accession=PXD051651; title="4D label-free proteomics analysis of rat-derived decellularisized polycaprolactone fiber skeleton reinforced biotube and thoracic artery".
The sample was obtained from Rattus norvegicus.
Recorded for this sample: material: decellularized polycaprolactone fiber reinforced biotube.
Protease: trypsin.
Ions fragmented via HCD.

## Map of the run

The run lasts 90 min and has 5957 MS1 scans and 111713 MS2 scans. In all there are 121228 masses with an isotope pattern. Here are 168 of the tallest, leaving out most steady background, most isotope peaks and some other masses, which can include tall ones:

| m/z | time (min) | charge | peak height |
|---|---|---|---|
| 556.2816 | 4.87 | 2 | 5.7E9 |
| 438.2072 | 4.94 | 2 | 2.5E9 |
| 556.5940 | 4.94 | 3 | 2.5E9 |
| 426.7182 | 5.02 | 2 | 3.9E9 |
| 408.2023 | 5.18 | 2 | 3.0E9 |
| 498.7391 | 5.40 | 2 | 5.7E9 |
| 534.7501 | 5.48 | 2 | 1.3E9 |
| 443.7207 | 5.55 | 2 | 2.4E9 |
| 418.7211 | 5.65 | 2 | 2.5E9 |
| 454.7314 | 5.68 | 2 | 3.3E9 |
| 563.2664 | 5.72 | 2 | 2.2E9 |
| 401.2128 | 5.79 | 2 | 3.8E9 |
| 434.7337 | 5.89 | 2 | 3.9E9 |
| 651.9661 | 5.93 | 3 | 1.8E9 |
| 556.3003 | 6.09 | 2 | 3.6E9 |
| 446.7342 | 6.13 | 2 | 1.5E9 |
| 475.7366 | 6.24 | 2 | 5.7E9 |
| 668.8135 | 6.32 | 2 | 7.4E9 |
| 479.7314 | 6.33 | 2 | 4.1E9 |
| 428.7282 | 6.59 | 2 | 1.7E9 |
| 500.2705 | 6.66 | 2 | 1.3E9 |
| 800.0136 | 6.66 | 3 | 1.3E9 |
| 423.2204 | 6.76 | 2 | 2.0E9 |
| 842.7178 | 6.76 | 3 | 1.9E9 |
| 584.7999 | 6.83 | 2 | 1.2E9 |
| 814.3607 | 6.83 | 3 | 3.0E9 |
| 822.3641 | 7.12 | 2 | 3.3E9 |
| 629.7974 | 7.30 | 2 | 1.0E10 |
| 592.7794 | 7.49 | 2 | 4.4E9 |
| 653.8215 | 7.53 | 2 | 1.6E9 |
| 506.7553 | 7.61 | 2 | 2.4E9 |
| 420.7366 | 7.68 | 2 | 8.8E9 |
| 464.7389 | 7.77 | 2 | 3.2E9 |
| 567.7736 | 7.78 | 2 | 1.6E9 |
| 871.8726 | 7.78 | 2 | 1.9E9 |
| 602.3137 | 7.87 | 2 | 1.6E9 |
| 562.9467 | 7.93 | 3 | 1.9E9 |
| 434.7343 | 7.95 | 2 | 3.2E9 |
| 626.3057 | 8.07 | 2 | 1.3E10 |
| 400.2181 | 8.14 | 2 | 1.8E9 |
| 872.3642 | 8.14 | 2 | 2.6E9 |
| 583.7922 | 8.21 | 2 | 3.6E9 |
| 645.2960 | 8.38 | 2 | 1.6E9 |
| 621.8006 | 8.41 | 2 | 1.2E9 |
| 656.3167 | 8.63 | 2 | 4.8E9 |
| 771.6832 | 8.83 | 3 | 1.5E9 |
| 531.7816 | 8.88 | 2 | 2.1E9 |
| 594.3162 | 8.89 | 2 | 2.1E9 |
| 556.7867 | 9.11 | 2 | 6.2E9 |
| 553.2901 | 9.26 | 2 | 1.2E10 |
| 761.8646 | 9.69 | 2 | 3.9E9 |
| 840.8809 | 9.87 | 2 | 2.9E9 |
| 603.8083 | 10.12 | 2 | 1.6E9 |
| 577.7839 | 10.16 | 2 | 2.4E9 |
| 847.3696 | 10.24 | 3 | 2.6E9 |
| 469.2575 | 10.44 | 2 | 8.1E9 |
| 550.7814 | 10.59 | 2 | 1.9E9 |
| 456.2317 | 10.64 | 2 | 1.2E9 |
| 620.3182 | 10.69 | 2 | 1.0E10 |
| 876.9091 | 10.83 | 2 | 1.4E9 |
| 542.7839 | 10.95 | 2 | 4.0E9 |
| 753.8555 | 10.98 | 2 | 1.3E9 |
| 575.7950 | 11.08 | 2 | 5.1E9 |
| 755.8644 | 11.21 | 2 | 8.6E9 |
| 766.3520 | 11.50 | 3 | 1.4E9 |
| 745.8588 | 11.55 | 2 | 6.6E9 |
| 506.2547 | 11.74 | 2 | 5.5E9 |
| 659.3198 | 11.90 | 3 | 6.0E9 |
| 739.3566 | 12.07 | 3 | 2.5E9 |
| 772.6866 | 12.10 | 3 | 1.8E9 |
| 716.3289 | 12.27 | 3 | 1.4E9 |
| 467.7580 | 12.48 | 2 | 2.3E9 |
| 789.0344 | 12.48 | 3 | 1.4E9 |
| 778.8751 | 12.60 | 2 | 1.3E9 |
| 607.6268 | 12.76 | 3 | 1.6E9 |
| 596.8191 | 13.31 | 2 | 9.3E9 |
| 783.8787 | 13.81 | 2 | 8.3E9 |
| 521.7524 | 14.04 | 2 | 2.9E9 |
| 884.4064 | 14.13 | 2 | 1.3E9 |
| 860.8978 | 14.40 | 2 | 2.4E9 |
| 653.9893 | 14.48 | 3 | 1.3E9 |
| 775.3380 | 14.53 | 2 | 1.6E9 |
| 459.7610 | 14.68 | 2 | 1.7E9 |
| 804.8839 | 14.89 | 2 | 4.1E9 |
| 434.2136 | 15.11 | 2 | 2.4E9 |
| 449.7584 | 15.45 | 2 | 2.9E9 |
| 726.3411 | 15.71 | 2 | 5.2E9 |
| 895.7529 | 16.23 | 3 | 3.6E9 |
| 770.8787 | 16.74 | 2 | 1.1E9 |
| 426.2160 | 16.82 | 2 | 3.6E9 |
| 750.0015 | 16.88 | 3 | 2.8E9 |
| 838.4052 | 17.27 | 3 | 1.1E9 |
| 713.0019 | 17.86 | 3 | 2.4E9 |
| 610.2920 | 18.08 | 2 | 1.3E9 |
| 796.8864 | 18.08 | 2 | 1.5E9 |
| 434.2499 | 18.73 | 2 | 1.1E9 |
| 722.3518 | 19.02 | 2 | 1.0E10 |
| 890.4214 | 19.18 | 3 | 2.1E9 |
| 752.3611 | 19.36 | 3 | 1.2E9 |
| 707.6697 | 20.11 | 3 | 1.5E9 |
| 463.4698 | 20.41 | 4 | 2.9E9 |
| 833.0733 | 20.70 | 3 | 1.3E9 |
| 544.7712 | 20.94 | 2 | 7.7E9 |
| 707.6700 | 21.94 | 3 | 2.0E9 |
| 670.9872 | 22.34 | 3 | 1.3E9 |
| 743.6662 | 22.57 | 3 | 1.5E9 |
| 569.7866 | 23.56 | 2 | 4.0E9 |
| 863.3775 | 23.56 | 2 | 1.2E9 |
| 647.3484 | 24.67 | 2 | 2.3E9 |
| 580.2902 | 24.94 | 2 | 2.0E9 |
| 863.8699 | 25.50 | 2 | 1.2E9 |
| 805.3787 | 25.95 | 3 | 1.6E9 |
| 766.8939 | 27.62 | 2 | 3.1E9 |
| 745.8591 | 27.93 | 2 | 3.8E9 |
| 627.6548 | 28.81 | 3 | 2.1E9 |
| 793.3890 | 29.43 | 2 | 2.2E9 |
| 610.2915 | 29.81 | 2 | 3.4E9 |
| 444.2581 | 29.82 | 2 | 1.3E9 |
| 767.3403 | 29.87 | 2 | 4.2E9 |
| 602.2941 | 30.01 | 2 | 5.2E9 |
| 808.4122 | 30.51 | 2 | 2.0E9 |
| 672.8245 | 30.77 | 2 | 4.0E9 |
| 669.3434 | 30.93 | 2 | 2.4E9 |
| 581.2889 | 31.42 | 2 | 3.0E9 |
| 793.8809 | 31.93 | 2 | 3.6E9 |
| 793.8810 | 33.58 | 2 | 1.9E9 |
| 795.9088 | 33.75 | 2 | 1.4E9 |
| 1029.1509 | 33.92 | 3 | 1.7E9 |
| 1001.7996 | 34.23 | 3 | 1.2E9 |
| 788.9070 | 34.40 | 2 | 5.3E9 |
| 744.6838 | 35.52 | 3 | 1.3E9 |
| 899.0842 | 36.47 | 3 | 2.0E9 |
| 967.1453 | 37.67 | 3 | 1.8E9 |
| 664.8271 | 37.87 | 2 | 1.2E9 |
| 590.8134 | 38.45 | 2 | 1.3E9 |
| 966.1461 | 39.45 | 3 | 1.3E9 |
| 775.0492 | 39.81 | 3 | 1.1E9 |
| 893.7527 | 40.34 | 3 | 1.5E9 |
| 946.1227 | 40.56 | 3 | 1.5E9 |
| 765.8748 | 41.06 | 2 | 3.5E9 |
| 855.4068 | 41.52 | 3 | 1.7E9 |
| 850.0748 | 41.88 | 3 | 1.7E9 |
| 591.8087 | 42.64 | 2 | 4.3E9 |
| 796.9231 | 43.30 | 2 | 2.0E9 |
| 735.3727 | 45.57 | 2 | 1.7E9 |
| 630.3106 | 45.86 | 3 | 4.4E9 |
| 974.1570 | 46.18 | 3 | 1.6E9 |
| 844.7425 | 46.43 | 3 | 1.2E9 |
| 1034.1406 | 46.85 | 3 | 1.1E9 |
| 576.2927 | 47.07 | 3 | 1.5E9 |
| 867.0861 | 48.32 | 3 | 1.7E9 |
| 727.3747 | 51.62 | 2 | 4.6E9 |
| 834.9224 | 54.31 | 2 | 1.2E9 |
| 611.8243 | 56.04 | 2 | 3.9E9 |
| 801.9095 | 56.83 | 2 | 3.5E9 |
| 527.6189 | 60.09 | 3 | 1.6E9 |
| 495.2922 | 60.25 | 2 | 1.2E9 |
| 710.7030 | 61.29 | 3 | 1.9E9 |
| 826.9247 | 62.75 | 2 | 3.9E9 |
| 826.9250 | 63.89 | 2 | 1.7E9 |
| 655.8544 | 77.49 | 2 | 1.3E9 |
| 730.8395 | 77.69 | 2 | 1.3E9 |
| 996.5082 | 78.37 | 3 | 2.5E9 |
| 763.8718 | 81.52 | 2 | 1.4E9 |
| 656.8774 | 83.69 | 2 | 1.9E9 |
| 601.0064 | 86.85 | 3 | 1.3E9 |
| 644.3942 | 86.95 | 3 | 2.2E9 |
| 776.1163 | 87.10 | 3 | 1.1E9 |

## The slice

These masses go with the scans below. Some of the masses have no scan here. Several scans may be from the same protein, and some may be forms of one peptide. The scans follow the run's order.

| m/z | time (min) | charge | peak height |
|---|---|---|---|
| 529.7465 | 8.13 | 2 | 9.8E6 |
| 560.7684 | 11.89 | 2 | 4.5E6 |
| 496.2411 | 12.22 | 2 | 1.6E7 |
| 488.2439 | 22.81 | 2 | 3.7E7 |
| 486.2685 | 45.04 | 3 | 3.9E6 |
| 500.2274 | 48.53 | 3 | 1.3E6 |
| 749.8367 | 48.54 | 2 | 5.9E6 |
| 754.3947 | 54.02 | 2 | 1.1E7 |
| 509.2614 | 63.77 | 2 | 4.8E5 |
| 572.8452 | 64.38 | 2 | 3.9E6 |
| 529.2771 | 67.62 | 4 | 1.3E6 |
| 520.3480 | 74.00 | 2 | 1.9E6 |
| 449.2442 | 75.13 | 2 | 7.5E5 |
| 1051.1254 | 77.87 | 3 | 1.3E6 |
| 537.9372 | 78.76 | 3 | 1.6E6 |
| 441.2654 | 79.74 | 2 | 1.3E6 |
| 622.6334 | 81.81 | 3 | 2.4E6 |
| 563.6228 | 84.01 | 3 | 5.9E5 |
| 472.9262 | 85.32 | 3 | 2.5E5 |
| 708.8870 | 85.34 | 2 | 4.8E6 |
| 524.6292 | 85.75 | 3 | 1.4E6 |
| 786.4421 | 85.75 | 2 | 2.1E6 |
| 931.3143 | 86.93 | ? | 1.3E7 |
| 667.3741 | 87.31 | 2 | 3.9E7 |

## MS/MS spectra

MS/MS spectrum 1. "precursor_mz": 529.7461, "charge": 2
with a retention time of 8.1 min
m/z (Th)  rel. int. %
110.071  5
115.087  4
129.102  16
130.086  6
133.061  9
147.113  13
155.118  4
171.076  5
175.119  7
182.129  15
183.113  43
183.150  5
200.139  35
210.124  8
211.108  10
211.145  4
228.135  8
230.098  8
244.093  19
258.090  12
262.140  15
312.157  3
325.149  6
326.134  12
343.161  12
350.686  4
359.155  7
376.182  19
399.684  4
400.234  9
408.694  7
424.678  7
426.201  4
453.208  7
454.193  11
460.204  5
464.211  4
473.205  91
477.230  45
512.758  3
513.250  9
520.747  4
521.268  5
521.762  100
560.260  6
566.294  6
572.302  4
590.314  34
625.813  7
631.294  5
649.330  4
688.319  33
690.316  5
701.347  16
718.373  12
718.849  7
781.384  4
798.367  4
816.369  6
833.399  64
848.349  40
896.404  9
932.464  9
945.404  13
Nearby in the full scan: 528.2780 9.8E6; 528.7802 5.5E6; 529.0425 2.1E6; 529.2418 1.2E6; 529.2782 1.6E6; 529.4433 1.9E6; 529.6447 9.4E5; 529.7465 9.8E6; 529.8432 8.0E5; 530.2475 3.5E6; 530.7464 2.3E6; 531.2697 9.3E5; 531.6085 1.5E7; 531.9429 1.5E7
Interpreted peaks: 175.119 y1 +R, 400.234 y3 +PQ, 560.260 y4 +C(cam), 631.294 y5 +A, 688.319 y6 +G, 848.349 y7 +C(cam), 424.678 y7++, 945.404 y8 +P, 473.205 y8++, 211.145 b2 +IP, 183.150 a2, 520.747 precursor-H2O++
Top candidate: IPC(cam)GAC(cam)PQR
Match probability: 99%
Protein: a variant or close relative of Neutral amino acid transporter B(0) (Slc1a5, D3ZJ25)

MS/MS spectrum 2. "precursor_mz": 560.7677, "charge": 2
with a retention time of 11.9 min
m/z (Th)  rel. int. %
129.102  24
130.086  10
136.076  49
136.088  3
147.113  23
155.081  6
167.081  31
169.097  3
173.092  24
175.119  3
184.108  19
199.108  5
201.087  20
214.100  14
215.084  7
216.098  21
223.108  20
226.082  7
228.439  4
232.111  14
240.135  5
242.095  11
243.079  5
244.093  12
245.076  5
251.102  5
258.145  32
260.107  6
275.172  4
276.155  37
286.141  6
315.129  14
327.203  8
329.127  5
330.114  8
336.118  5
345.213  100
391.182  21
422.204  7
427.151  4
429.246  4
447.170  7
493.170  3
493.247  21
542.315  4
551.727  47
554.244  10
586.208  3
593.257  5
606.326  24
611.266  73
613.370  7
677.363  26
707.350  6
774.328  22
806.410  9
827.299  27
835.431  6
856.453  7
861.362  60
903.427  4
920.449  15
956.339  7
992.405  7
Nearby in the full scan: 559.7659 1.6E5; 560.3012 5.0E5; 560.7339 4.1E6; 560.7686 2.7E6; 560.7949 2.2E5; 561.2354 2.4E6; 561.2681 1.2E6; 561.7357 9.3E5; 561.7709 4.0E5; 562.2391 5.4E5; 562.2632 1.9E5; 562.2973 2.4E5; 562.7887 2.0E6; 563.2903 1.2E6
Interpreted peaks: 147.113 y1 +K, 275.172 y2 +Q, 422.204 y3 +M(ox), 493.247 y4 +A, 606.326 y5 +L, 677.363 y6 +A, 806.410 y7 +E, 920.449 y8 +N, 201.087 b2 +AE, 315.129 b3 +N, 129.102 y1-H2O, 130.086 y1-NH3, 258.145 y2-NH3, 429.246 y4-CH4SO, 613.370 y6-CH4SO, 856.453 y8-CH4SO, 903.427 y8-NH3, 611.266 b6-NH3, 173.092 a2
Top candidate: AENEALAM(ox)QK
Match probability: 99%
Protein: B-cell receptor-associated protein (Bcap31, A0A0G2JXK2)

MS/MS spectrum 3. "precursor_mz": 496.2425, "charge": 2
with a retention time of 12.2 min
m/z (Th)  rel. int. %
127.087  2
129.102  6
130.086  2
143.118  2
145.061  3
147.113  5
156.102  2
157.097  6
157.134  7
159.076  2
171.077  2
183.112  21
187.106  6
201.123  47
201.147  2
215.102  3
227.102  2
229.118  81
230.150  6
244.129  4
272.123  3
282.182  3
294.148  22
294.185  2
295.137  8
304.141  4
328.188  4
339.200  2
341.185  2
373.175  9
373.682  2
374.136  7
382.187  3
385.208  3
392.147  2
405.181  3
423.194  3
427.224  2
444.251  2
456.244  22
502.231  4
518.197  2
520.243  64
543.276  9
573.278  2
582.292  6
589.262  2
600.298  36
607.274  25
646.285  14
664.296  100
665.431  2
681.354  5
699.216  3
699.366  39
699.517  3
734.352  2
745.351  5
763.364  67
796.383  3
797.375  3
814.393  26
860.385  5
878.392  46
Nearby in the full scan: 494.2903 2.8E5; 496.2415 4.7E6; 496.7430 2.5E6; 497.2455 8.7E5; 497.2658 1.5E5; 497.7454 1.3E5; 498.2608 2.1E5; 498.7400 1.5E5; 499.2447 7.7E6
Interpreted peaks: 147.113 y1 +K, 294.148 y2 +M(ox), 423.194 y3 +E, 520.243 y4 +P, 607.274 y5 +S, 304.141 y5++, 664.296 y6 +G, 763.364 y7 +V, 382.187 y7++, 878.392 y8 +D, 229.118 b2 +LD, 328.188 b3 +V, 385.208 b4 +G, 129.102 y1-H2O, 130.086 y1-NH3, 230.150 y2-CH4SO, 405.181 y3-H2O, 456.244 y4-CH4SO, 502.231 y4-H2O, 543.276 y5-CH4SO, 589.262 y5-H2O, 295.137 y5-H2O++, 600.298 y6-CH4SO, 646.285 y6-H2O, 699.366 y7-CH4SO, 745.351 y7-H2O, 814.393 y8-CH4SO, 860.385 y8-H2O, 201.123 a2, 145.061 internal GS, 157.097 internal VG, 187.106 internal DV-CO, 215.102 internal DV, 227.102 internal PE, 244.129 internal VGS, 272.123 internal DVG, 341.185 internal VGSP, 374.136 internal PEM(ox)
Top candidate: LDVGSPEM(ox)K
Match probability: 99%
Protein: B-cell receptor-associated protein (Bcap31, A0A0G2JXK2)

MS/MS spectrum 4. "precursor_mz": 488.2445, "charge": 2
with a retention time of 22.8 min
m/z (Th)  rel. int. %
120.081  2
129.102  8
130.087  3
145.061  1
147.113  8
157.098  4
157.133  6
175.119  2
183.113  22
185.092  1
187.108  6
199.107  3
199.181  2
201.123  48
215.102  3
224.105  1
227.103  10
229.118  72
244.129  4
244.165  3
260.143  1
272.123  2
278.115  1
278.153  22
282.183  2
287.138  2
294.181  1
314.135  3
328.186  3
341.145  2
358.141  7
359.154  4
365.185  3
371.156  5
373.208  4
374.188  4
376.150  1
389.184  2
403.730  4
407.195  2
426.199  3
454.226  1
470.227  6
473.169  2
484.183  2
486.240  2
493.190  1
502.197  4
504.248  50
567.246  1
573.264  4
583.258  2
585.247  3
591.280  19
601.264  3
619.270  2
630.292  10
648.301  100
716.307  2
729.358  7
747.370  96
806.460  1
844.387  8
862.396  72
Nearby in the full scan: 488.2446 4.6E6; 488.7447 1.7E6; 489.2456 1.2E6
Relative to scan 3, the neutral mass is about 16.00 Da lighter. The peaks in common include scan 3's b2, b3 and y1. Moved by the same mass: scan 3's y2 to 278.153, y3 to 407.195, y4 to 504.248, y5 to 591.280, y6 to 648.301.
Interpreted peaks: 147.113 y1 +K, 278.153 y2 +M, 407.195 y3 +E, 504.248 y4 +P, 591.280 y5 +S, 648.301 y6 +G, 747.370 y7 +V, 374.188 y7++, 862.396 y8 +D, 229.118 b2 +LD, 328.186 b3 +V, 129.102 y1-H2O, 130.087 y1-NH3, 260.143 y2-H2O, 389.184 y3-H2O, 486.240 y4-H2O, 573.264 y5-H2O, 287.138 y5-H2O++, 630.292 y6-H2O, 729.358 y7-H2O, 365.185 y7-H2O++, 844.387 y8-H2O, 454.226 b5-H2O, 201.123 a2, 145.061 internal GS, 157.098 internal VG, 185.092 internal SP, 187.108 internal DV-CO, 199.107 internal PE-CO, 215.102 internal DV, 227.103 internal PE, 244.129 internal VGS, 272.123 internal DVG, 314.135 internal SPE, 358.141 internal PEM, 359.154 internal DVGS, 371.156 internal GSPE
Top candidate: LDVGSPEMK
Match probability: 99%
Protein: B-cell receptor-associated protein (Bcap31, A0A0G2JXK2)

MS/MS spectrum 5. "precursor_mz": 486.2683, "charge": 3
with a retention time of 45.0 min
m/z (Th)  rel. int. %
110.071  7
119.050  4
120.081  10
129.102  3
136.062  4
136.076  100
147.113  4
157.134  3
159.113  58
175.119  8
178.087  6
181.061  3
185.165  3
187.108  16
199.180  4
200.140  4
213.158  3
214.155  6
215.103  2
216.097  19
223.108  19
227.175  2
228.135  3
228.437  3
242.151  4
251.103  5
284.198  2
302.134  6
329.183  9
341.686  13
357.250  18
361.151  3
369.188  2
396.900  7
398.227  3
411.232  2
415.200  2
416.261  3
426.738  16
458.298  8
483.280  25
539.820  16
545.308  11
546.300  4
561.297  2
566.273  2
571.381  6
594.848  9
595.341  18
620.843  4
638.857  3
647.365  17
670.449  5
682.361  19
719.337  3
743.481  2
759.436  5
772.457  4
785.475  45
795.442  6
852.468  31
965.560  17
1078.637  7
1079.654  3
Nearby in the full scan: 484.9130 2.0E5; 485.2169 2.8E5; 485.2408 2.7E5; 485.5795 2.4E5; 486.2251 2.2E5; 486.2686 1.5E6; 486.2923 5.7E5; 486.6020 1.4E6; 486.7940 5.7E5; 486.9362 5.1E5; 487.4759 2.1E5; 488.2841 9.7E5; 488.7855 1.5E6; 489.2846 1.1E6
Interpreted peaks: 175.119 y1 +R, 416.261 y3 +QL, 545.308 y4 +E, 682.361 y5 +H, 341.686 y5++, 795.442 y6 +L, 398.227 y6++, 852.468 y7 +G, 426.738 y7++, 965.560 y8 +L, 483.280 y8++, 1078.637 y9 +L, 539.820 y9++, 647.365 y11++ +SQ, 251.103 b2 +YS, 594.848 y10-H2O++, 595.341 y10-NH3++, 638.857 y11-NH3++, 361.151 b3-H2O, 223.108 a2, 199.180 internal LL-CO, 214.155 internal QL-CO, 216.097 internal SQ, 227.175 internal LL, 242.151 internal QL, 284.198 internal LLG, 329.183 internal SQL, 110.071 imm(H), 136.076 imm(Y)
Top candidate: YSQLLGLHEQLR
Match probability: 99%
Protein: Sorting nexin-17 (Snx17, Q6AYS6)

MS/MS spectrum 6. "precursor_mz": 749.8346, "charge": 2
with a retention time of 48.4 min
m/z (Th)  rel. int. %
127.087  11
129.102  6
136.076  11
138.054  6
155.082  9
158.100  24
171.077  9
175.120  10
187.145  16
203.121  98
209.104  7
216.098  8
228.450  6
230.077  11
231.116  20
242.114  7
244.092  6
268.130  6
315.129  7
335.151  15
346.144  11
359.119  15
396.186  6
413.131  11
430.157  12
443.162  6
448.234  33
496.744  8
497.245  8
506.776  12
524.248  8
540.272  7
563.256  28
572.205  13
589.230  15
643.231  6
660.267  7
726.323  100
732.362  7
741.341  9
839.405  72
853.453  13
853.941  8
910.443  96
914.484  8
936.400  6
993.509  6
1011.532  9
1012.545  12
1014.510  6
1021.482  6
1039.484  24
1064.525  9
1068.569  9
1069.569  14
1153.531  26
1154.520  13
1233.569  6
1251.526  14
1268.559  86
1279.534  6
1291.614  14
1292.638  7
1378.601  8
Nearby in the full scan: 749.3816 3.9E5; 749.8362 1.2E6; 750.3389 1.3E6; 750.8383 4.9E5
Interpreted peaks: 175.120 y1 +R, 335.151 y2 +C(cam), 448.234 y3 +I, 563.256 y4 +D, 726.323 y5 +Y, 839.405 y6 +I, 910.443 y7 +A, 1039.484 y8 +E, 1153.531 y9 +N, 1268.559 y10 +D, 231.116 b2 +MV, 346.144 b3 +D, 589.230 b5 +NE, 660.267 b6 +A, 936.400 b8 +IY, 1021.482 y8-H2O, 1251.526 y10-NH3, 443.162 b4-NH3, 572.205 b5-NH3, 643.231 b6-NH3, 203.121 a2, 216.098 internal NE-CO, 230.077 internal DN, 244.092 internal NE, 315.129 internal NEA, 359.119 internal DNE, 430.157 internal DNEA, 136.076 imm(Y)
Top candidate: MVDNEAIYDIC(cam)R
Match probability: 99%
Protein: Tubulin alpha-1A chain (Tuba1a, P68370) (or a close relative)

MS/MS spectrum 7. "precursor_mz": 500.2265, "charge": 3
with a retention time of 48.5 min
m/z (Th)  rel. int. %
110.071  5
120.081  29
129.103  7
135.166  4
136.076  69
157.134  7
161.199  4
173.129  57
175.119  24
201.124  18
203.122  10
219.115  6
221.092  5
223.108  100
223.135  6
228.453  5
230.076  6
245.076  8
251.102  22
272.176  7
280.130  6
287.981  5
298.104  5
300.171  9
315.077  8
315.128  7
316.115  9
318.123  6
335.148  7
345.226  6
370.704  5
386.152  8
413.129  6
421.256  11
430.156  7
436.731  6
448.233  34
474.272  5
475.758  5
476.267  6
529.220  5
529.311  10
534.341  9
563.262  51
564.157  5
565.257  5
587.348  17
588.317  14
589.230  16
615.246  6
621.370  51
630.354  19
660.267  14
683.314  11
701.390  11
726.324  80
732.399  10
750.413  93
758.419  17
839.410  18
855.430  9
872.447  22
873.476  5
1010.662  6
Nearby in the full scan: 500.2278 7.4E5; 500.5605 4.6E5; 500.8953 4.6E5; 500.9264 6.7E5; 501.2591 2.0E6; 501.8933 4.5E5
The same neutral mass as scan 6, at another charge and at about the same time. Recurring here: scan 6's b5, b6, y1, y2, y3, y4, y5 and y6.
Interpreted peaks: 175.119 y1 +R, 335.148 y2 +C(cam), 448.233 y3 +I, 563.262 y4 +D, 726.324 y5 +Y, 839.410 y6 +I, 589.230 b5, 660.267 b6 +A, 318.123 y2-NH3, 203.122 a2, 315.128 internal NEA, 430.156 internal DNEA, 136.076 imm(Y)
Top candidate: MVDNEAIYDIC(cam)R
Match probability: 99%
Protein: Tubulin alpha-1A chain (Tuba1a, P68370) (or a close relative)

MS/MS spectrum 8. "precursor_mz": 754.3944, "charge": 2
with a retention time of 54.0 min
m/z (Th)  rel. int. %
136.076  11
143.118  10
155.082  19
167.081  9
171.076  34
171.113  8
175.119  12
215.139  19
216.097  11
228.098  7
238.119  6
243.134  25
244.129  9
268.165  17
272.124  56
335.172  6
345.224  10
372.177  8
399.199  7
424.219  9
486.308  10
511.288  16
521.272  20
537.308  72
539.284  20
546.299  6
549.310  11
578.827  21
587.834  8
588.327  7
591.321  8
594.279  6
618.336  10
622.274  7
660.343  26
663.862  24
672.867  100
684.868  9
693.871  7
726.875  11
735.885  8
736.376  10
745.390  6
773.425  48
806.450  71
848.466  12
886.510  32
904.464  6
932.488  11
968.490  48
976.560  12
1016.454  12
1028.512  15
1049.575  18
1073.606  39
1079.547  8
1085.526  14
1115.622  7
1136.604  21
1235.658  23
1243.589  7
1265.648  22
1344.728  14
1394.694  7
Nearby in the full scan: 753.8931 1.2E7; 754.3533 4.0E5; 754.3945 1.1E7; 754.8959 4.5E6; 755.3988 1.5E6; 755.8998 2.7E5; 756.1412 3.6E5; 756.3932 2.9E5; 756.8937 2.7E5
Interpreted peaks: 175.119 y1 +R, 345.224 y3 +LG, 546.299 y5 +SN, 660.343 y6 +N, 773.425 y7 +L, 886.510 y8 +I, 1049.575 y9 +Y, 1136.604 y10 +S, 1265.648 y11 +E, 1394.694 y12 +E, 243.134 b2 +IE, 372.177 b3 +E, 622.274 b5 +SY, 215.139 a2, 594.279 a5, 745.390 precursor-H2O++, 136.076 imm(Y)
Top candidate: IEESYILNSNLGR
Match probability: 99%
Protein: Leukocyte elastase inhibitor A (Serpinb1a, Q4G075)

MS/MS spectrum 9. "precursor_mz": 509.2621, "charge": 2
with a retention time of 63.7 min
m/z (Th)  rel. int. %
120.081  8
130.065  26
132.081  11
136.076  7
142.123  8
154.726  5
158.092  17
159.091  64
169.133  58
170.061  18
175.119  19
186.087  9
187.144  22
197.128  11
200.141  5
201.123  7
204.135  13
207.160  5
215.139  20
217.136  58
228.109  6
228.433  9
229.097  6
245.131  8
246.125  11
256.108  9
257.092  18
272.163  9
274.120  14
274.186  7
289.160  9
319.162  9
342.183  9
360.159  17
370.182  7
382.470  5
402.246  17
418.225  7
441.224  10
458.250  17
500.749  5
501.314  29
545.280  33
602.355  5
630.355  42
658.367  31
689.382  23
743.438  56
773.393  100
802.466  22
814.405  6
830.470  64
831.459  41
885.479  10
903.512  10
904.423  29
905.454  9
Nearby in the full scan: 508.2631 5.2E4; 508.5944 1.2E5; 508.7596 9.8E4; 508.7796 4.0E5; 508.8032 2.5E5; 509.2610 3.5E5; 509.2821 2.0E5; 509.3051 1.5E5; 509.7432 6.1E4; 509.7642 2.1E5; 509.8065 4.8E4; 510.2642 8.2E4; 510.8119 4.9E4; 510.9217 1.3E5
Interpreted peaks: 175.119 y1 +R, 458.250 y3 +PW, 545.280 y4 +S, 658.367 y5 +L, 773.393 y6 +D, 904.423 y7 +M, 245.131 b2 +LM, 360.159 b3 +D, 158.092 y1-NH3, 441.224 y3-NH3, 217.136 a2, 500.749 precursor-NH3++, 159.091 imm(W)
Top candidate: LMDLSPWR
Match probability: 99%
Protein: Vitamin K-dependent gamma-carboxylase (Ggcx, O88496)

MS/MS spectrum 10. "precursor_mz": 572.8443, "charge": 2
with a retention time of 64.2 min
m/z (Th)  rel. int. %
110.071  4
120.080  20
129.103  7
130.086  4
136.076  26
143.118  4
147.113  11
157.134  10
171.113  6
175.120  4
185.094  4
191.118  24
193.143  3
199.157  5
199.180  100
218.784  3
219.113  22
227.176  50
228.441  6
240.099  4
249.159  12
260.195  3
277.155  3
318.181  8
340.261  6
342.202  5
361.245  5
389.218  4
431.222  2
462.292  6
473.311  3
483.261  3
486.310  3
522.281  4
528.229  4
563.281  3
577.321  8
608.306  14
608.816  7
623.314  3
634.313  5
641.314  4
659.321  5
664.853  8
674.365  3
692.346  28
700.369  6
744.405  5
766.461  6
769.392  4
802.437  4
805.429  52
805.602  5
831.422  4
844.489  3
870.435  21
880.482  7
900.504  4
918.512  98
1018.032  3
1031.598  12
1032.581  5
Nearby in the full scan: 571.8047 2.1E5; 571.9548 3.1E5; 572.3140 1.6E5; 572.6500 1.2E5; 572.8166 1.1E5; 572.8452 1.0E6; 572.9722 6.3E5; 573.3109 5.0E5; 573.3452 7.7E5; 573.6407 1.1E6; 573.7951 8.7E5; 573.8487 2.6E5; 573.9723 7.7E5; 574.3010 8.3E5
Interpreted peaks: 147.113 y1 +K, 260.195 y2 +L, 361.245 y3 +T, 462.292 y4 +T, 577.321 y5 +D, 692.346 y6 +D, 805.429 y7 +L, 918.512 y8 +I, 1031.598 y9 +I, 227.176 b2 +II, 340.261 b3 +I, 129.103 y1-H2O, 130.086 y1-NH3, 900.504 y8-H2O, 199.180 a2, 342.202 internal ILD
Top candidate: IIILDDTTLK
Match probability: 99%
Protein: Rab7b, member RAS oncogene family (Rab7b, A0A8I5ZVT9)

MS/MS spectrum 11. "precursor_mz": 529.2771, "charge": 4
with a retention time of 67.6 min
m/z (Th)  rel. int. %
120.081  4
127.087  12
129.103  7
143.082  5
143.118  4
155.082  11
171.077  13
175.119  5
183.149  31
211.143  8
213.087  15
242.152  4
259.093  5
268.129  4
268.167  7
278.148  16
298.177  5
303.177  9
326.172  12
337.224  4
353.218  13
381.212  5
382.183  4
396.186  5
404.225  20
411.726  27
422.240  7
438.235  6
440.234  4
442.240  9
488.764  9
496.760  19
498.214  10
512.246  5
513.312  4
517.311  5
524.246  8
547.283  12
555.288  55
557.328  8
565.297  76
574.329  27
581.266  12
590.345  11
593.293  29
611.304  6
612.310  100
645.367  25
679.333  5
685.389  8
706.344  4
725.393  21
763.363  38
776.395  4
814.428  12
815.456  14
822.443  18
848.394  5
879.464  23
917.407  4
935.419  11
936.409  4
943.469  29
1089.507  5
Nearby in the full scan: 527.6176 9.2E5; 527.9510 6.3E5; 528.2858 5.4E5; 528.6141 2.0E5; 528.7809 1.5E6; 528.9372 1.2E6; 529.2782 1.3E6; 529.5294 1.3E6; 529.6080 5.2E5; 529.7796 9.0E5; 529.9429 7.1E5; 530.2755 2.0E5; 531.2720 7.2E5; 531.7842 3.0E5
Interpreted peaks: no assignments
Top candidate: no reliable match

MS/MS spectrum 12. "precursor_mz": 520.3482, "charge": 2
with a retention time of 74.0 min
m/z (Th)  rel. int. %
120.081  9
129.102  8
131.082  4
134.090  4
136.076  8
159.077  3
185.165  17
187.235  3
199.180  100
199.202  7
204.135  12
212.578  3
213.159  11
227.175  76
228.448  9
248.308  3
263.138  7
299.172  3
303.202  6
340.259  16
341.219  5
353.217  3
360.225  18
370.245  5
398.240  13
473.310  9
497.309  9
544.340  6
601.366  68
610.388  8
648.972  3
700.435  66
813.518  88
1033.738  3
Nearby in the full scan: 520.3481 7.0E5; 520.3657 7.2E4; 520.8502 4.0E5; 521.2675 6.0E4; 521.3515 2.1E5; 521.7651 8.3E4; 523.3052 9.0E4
Interpreted peaks: 204.135 y2 +GK, 303.202 y3 +V, 360.225 y4 +G, 473.310 y5 +L, 544.340 y6 +A, 601.366 y7 +G, 700.435 y8 +V, 813.518 y9 +I, 227.175 b2 +LI, 340.259 b3 +I, 129.102 y1-H2O, 199.180 a2, 185.165 internal IV-CO, 213.159 internal IV, 299.172 internal GALG, 341.219 internal IVGA
Top candidate: LIIVGALGVGK
Match probability: 99%
Protein: Rab7b, member RAS oncogene family (Rab7b, A0A8I5ZVT9)

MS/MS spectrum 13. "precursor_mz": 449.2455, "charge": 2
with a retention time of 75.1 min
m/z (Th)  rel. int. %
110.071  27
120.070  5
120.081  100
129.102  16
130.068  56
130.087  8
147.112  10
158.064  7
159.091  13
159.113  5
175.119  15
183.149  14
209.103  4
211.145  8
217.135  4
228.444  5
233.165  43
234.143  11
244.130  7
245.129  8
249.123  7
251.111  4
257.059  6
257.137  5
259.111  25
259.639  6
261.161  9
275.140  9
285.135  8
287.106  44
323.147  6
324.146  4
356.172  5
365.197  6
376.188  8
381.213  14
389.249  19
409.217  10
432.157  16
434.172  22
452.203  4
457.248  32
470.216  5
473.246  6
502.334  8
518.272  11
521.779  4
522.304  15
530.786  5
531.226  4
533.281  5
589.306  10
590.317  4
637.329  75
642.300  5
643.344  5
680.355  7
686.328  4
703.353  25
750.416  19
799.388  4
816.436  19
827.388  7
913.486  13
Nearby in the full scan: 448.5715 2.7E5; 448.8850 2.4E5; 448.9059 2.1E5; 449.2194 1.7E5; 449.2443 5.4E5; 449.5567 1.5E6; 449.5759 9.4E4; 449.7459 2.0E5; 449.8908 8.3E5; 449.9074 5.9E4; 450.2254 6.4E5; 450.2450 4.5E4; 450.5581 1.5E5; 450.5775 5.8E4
Interpreted peaks: 175.119 y1 +R, 409.217 y3 +FS, 522.304 y4 +L, 637.329 y5 +D, 750.416 y6 +L, 261.161 b2 +FL, 376.188 b3 +D, 245.129 y2-NH3, 233.165 a2, 120.081 imm(F)
Top candidate: FLDLFSR
Match probability: 98%
Protein: Myb-binding protein 1A (Mybbp1a, O35821)

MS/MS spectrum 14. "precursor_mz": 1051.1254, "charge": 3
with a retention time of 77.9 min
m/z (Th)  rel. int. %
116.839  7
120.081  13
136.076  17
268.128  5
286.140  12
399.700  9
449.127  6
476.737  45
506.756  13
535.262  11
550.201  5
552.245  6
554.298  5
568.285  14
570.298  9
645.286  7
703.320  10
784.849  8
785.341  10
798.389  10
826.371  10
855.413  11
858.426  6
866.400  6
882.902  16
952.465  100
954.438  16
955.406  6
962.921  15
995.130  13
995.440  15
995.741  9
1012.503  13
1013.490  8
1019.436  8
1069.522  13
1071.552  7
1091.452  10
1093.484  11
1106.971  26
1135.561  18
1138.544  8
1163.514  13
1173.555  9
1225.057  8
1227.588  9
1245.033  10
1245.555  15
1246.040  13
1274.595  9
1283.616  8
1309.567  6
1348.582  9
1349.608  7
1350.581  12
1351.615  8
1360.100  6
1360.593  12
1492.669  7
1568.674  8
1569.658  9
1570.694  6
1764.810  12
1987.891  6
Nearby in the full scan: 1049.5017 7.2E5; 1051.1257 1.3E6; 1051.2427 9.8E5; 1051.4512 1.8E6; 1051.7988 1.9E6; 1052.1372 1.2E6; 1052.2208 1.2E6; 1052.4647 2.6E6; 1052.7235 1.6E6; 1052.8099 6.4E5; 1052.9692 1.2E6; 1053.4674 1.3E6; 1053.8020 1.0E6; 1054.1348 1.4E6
Interpreted peaks: 552.245 y5, 1091.452 y9, 1348.582 y12 +SGI, 1568.674 y14 +GY, 784.849 y14++, 1764.810 y16 +PV, 882.902 y16++, 962.921 y17++ +C(cam), 1106.971 y19++ +C(cam)Q, 1163.514 y20++ +I, 1245.033 y21++ +Y, 1309.567 y22++ +E, 1360.100 y23++ +T, 286.140 b3 +GDI, 826.371 b7, 268.128 b3-H2O, 645.286 b6-H2O, 449.127 internal C(cam)QC(cam), 120.081 imm(F), 136.076 imm(Y), 1360.593 y23++ 13C
Top candidate: GDIFTEYIC(cam)QC(cam)PVGYSGIHC(cam)ELGC(cam)STK
Match probability: 90%
Protein: Lactadherin (Mfge8, P70490)

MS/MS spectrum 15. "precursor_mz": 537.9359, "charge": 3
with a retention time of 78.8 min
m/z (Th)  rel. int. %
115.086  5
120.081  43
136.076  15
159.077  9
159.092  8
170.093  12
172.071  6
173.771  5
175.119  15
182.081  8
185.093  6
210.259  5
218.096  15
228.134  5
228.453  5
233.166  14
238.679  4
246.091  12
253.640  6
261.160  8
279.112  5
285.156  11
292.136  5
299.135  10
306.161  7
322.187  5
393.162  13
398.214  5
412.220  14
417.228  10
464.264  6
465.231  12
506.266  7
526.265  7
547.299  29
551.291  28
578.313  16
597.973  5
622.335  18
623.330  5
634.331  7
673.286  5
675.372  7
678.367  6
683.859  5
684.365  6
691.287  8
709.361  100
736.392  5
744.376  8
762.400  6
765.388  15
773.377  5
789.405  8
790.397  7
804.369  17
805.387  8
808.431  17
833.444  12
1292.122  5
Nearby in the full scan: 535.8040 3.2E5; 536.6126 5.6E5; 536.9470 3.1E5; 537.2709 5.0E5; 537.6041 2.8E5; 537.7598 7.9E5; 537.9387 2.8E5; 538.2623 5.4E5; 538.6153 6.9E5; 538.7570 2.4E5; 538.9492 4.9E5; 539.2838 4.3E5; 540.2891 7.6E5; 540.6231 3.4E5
Interpreted peaks: 175.119 y1 +R, 322.187 y2 +F, 464.264 y4 +AA, 551.291 y5 +S, 622.335 y6 +A, 709.361 y7 +S, 808.431 y8 +V, 683.859 y13++, 246.091 b2 +NM, 393.162 b3 +F, 691.287 b6 +PSN, 804.369 b7 +L, 218.096 a2, 159.077 internal SA, 185.093 internal PS, 228.134 internal NL, 299.135 internal PSN, 412.220 internal PSNL, 120.081 imm(F), 684.365 y13++ 13C
Top candidate: NMFPSNLVSASAAFR
Match probability: 99%
Protein: Neutral amino acid transporter B(0) (Slc1a5, D3ZJ25)

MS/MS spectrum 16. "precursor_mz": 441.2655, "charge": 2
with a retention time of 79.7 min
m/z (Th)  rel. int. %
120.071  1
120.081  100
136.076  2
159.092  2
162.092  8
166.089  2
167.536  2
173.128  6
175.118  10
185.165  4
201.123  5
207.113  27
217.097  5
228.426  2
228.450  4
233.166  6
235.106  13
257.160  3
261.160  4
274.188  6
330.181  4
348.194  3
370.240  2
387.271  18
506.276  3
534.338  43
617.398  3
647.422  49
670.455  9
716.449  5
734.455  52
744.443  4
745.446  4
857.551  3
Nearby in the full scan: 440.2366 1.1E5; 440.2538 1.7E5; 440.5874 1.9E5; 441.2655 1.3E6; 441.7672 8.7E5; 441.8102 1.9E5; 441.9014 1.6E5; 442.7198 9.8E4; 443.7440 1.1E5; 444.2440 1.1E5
Interpreted peaks: 175.118 y1 +R, 274.188 y2 +V, 387.271 y3 +L, 534.338 y4 +F, 647.422 y5 +L, 734.455 y6 +S, 235.106 b2 +FS, 348.194 b3 +L, 257.160 y2-NH3, 370.240 y3-NH3, 716.449 y6-H2O, 217.097 b2-H2O, 330.181 b3-H2O, 207.113 a2, 173.128 internal SL-CO, 201.123 internal SL, 233.166 internal LF-CO, 261.160 internal LF, 120.081 imm(F)
Top candidate: FSLFLVR
Match probability: 99%
Protein: Sorting nexin-17 (Snx17, Q6AYS6)

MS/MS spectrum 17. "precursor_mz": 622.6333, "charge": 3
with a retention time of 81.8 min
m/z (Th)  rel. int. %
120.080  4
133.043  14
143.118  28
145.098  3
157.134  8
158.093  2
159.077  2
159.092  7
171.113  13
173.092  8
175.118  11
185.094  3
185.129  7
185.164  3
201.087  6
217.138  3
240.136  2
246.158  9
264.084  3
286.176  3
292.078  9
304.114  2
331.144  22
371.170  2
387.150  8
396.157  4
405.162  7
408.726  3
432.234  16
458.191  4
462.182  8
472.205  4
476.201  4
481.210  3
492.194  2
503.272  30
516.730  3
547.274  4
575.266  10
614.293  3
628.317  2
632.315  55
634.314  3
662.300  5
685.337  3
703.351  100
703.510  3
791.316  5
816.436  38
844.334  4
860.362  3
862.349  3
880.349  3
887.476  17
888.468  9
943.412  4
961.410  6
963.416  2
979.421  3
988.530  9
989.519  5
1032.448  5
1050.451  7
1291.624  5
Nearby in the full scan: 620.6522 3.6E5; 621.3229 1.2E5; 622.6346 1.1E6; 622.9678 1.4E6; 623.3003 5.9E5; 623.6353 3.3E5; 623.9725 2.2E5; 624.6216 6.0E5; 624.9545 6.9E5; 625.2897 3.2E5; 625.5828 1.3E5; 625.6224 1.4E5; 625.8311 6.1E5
Interpreted peaks: 175.118 y1 +R, 246.158 y2 +A, 432.234 y3 +W, 503.272 y4 +A, 632.315 y5 +E, 703.351 y6 +A, 816.436 y7 +I, 408.726 y7++, 887.476 y8 +A, 988.530 y9 +T, 1291.624 y12 +SN(deam)T, 171.113 b2 +AV, 331.144 b3 +C(cam), 462.182 b4 +M, 575.266 b5 +L, 662.300 b6 +S, 979.421 b9 +N(deam)TT, 1050.451 b10 +A, 158.093 y1-NH3, 685.337 y6-H2O, 860.362 b8-H2O, 961.410 b9-H2O, 1032.448 b10-H2O, 143.118 a2, 547.274 a5, 145.098 internal TA-CO, 157.134 internal AI-CO, 173.092 internal TA, 185.129 internal AI, 201.087 internal AE, 264.084 internal C(cam)M-CO, 286.176 internal TAI, 292.078 internal C(cam)M, 304.114 internal SN(deam)T, 405.162 internal C(cam)ML, 492.194 internal C(cam)MLS, 133.043 imm(C(cam)), 159.092 imm(W)
Top candidate: AVC(cam)MLSN(deam)TTAIAEAWAR
Match probability: 95%
Protein: Tubulin alpha-1A chain (Tuba1a, P68370) (or a close relative)

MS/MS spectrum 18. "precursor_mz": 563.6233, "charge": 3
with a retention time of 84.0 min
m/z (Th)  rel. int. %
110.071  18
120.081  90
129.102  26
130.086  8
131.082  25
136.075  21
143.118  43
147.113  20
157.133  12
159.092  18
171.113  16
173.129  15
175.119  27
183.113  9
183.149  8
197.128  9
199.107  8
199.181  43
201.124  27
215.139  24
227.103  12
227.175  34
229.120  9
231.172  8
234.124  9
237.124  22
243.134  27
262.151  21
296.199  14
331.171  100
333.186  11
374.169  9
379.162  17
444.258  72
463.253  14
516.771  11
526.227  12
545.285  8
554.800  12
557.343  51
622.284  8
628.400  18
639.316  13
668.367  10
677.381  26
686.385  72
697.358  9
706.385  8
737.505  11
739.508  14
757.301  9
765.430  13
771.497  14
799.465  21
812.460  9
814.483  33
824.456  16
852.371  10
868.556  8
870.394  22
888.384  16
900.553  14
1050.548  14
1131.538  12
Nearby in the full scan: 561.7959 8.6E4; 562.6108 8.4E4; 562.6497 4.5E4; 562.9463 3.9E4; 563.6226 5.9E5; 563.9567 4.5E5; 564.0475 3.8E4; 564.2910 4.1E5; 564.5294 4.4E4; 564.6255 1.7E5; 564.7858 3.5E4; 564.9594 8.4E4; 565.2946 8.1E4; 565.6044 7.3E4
Interpreted peaks: 147.113 y1 +K, 463.253 y4 +STQ, 677.381 y6 +LT, 824.456 y7 +F, 1050.548 y9 +PE, 379.162 b3 +TYN, 526.227 b4 +F, 639.316 b5 +L, 129.102 y1-H2O, 130.086 y1-NH3, 516.771 y9-H2O++, 622.284 b5-NH3, 237.124 a2, 120.081 imm(F), 136.075 imm(Y)
Top candidate: TYNFLPEFLTSTQK
Match probability: 99%
Protein: Leukocyte elastase inhibitor A (Serpinb1a, Q4G075)

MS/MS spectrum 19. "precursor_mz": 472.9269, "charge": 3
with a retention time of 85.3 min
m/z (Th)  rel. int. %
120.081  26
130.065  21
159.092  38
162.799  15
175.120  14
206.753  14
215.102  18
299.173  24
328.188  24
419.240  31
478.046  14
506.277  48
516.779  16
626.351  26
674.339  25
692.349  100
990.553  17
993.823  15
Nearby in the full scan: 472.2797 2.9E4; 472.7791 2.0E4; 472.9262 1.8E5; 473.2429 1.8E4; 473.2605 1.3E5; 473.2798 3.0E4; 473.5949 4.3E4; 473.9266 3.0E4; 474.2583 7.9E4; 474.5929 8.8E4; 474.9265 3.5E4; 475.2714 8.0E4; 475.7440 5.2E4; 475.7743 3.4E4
Interpreted peaks: 175.120 y1 +R, 419.240 y3 +PF, 506.277 y4 +S, 692.349 y5 +W, 215.102 b2 +VD, 328.188 b3 +I, 626.351 b6 +VQA, 674.339 y5-H2O, 299.173 internal VQA, 120.081 imm(F), 159.092 imm(W)
Top candidate: VDIVQAVWSPFR
Match probability: 99%
Protein: Vitamin K-dependent gamma-carboxylase (Ggcx, O88496)

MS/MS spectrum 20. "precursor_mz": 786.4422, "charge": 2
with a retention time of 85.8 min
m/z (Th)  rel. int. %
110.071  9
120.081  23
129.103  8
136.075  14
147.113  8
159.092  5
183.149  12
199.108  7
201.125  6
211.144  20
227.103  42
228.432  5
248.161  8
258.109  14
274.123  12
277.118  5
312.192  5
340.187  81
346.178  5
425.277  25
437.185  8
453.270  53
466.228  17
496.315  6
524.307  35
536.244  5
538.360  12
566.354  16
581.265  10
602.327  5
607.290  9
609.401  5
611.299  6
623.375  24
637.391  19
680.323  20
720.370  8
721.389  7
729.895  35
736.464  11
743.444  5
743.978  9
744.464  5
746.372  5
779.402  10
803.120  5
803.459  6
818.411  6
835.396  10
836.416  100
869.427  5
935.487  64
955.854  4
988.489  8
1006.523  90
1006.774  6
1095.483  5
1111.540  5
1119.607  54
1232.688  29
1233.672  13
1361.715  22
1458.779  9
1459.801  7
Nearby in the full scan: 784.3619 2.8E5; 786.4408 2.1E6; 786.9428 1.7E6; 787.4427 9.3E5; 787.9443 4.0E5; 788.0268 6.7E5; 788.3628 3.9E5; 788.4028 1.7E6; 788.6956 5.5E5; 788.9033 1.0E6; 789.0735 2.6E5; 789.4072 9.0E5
Interpreted peaks: 147.113 y1 +K, 248.161 y2 +T, 466.228 y4 +SM, 581.265 y5 +D, 680.323 y6 +V, 779.402 y7 +V, 836.416 y8 +G, 935.487 y9 +V, 1006.523 y10 +A, 1119.607 y11 +L, 1232.688 y12 +L, 1458.779 y14 +PE, 729.895 y14++, 211.144 b2 +IP, 340.187 b3 +E, 453.270 b4 +L, 566.354 b5 +L, 637.391 b6 +A, 736.464 b7 +V, 129.103 y1-H2O, 818.411 y8-H2O, 721.389 y14-NH3++, 183.149 a2, 312.192 a3, 425.277 a4, 538.360 a5, 609.401 a6, 199.108 internal PE-CO, 227.103 internal PE, 524.307 internal PELLA, 623.375 internal PELLAV
Top candidate: IPELLAVGVVDSMTK
Match probability: 99%
Protein: Leukocyte elastase inhibitor A (Serpinb1a, Q4G075)

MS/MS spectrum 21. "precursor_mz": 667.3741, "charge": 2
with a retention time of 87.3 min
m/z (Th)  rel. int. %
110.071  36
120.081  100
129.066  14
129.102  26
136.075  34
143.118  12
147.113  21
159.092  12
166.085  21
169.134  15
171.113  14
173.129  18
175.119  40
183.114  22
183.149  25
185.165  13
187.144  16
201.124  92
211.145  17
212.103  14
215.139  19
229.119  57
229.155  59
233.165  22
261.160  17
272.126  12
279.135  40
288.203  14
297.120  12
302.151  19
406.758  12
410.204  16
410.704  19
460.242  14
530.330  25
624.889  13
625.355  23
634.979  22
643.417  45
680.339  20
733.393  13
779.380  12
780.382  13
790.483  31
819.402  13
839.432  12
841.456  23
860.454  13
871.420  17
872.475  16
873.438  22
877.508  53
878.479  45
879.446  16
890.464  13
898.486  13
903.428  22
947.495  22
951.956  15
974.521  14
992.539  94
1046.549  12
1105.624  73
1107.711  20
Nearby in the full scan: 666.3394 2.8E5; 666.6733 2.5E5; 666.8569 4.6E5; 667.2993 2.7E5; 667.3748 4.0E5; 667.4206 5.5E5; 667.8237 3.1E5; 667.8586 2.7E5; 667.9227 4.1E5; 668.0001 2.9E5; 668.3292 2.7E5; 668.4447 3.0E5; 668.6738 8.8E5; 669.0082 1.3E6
Interpreted peaks: 175.119 y1 +R, 288.203 y2 +L, 530.330 y4 +EL, 643.417 y5 +L, 790.483 y6 +F, 877.508 y7 +S, 992.539 y8 +D, 1105.624 y9 +L, 229.119 b2 +EV, 1046.549 b9, 974.521 y8-H2O, 201.124 a2, 120.081 imm(F)
Top candidate: EVLDSFLELLR
Match probability: 99%
Protein: Neutral amino acid transporter B(0) (Slc1a5, D3ZJ25)

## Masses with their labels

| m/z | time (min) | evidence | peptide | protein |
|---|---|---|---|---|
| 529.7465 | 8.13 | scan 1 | IPC(cam)GAC(cam)PQR | a variant or close relative of Slc1a5 |
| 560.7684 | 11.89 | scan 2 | AENEALAM(ox)QK | Bcap31 |
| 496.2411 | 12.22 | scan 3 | LDVGSPEM(ox)K | Bcap31 |
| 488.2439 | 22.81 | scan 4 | LDVGSPEMK | Bcap31 |
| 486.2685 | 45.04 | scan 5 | YSQLLGLHEQLR | Snx17 |
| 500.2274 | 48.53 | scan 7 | MVDNEAIYDIC(cam)R | Tuba1a (or a close relative) |
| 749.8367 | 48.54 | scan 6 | MVDNEAIYDIC(cam)R | Tuba1a (or a close relative) |
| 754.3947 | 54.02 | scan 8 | IEESYILNSNLGR | Serpinb1a |
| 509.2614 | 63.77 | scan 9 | LMDLSPWR | Ggcx |
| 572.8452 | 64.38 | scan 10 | IIILDDTTLK | Rab7b |
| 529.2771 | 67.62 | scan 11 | unlabelled | - |
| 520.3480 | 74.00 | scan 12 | LIIVGALGVGK | Rab7b |
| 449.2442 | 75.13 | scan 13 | FLDLFSR | Mybbp1a |
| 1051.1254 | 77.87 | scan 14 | GDIFTEYIC(cam)QC(cam)PVGYSGIHC(cam)ELGC(cam)STK | Mfge8 |
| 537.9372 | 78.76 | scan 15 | NMFPSNLVSASAAFR | Slc1a5 |
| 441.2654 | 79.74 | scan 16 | FSLFLVR | Snx17 |
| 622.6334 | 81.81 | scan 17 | AVC(cam)MLSN(deam)TTAIAEAWAR | Tuba1a (or a close relative) |
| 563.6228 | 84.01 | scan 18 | TYNFLPEFLTSTQK | Serpinb1a |
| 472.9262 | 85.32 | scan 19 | VDIVQAVWSPFR | Ggcx |
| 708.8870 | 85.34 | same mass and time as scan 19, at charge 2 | VDIVQAVWSPFR | Ggcx |
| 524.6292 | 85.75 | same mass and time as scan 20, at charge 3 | IPELLAVGVVDSMTK | Serpinb1a |
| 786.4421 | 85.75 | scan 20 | IPELLAVGVVDSMTK | Serpinb1a |
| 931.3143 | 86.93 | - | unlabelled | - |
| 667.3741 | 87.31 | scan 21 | EVLDSFLELLR | Slc1a5 |

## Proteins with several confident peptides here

- Scans 1, 15 and 21: 3 peptides of Neutral amino acid transporter B(0) (Slc1a5, D3ZJ25) or of its close relatives.
- Scans 2, 3 and 4: 2 peptides of B-cell receptor-associated protein (Bcap31, A0A0G2JXK2). These scans cover residues 202-210 and 238-247 of its 279 residues.
- Scans 5 and 16: 2 peptides of Sorting nexin-17 (Snx17, Q6AYS6). These scans cover residues 37-48 and 160-166 of its 470 residues.
- Scans 6, 7 and 17: 2 peptides of Tubulin alpha-1A chain (Tuba1a, P68370). These scans cover residues 203-214 and 374-390 of its 451 residues. Each could also come from a close relative.
- Scans 8, 18 and 20: 3 peptides of Leukocyte elastase inhibitor A (Serpinb1a, Q4G075). These scans cover residues 97-110, 144-158 and 278-290 of its 379 residues.
- Scans 9 and 19: 2 peptides of Vitamin K-dependent gamma-carboxylase (Ggcx, O88496). These scans cover residues 486-497 and 506-513 of its 758 residues.
- Scans 10 and 12: 2 peptides of Rab7b, member RAS oncogene family (Rab7b, A0A8I5ZVT9). These scans cover residues 11-21 and 49-58 of its 213 residues.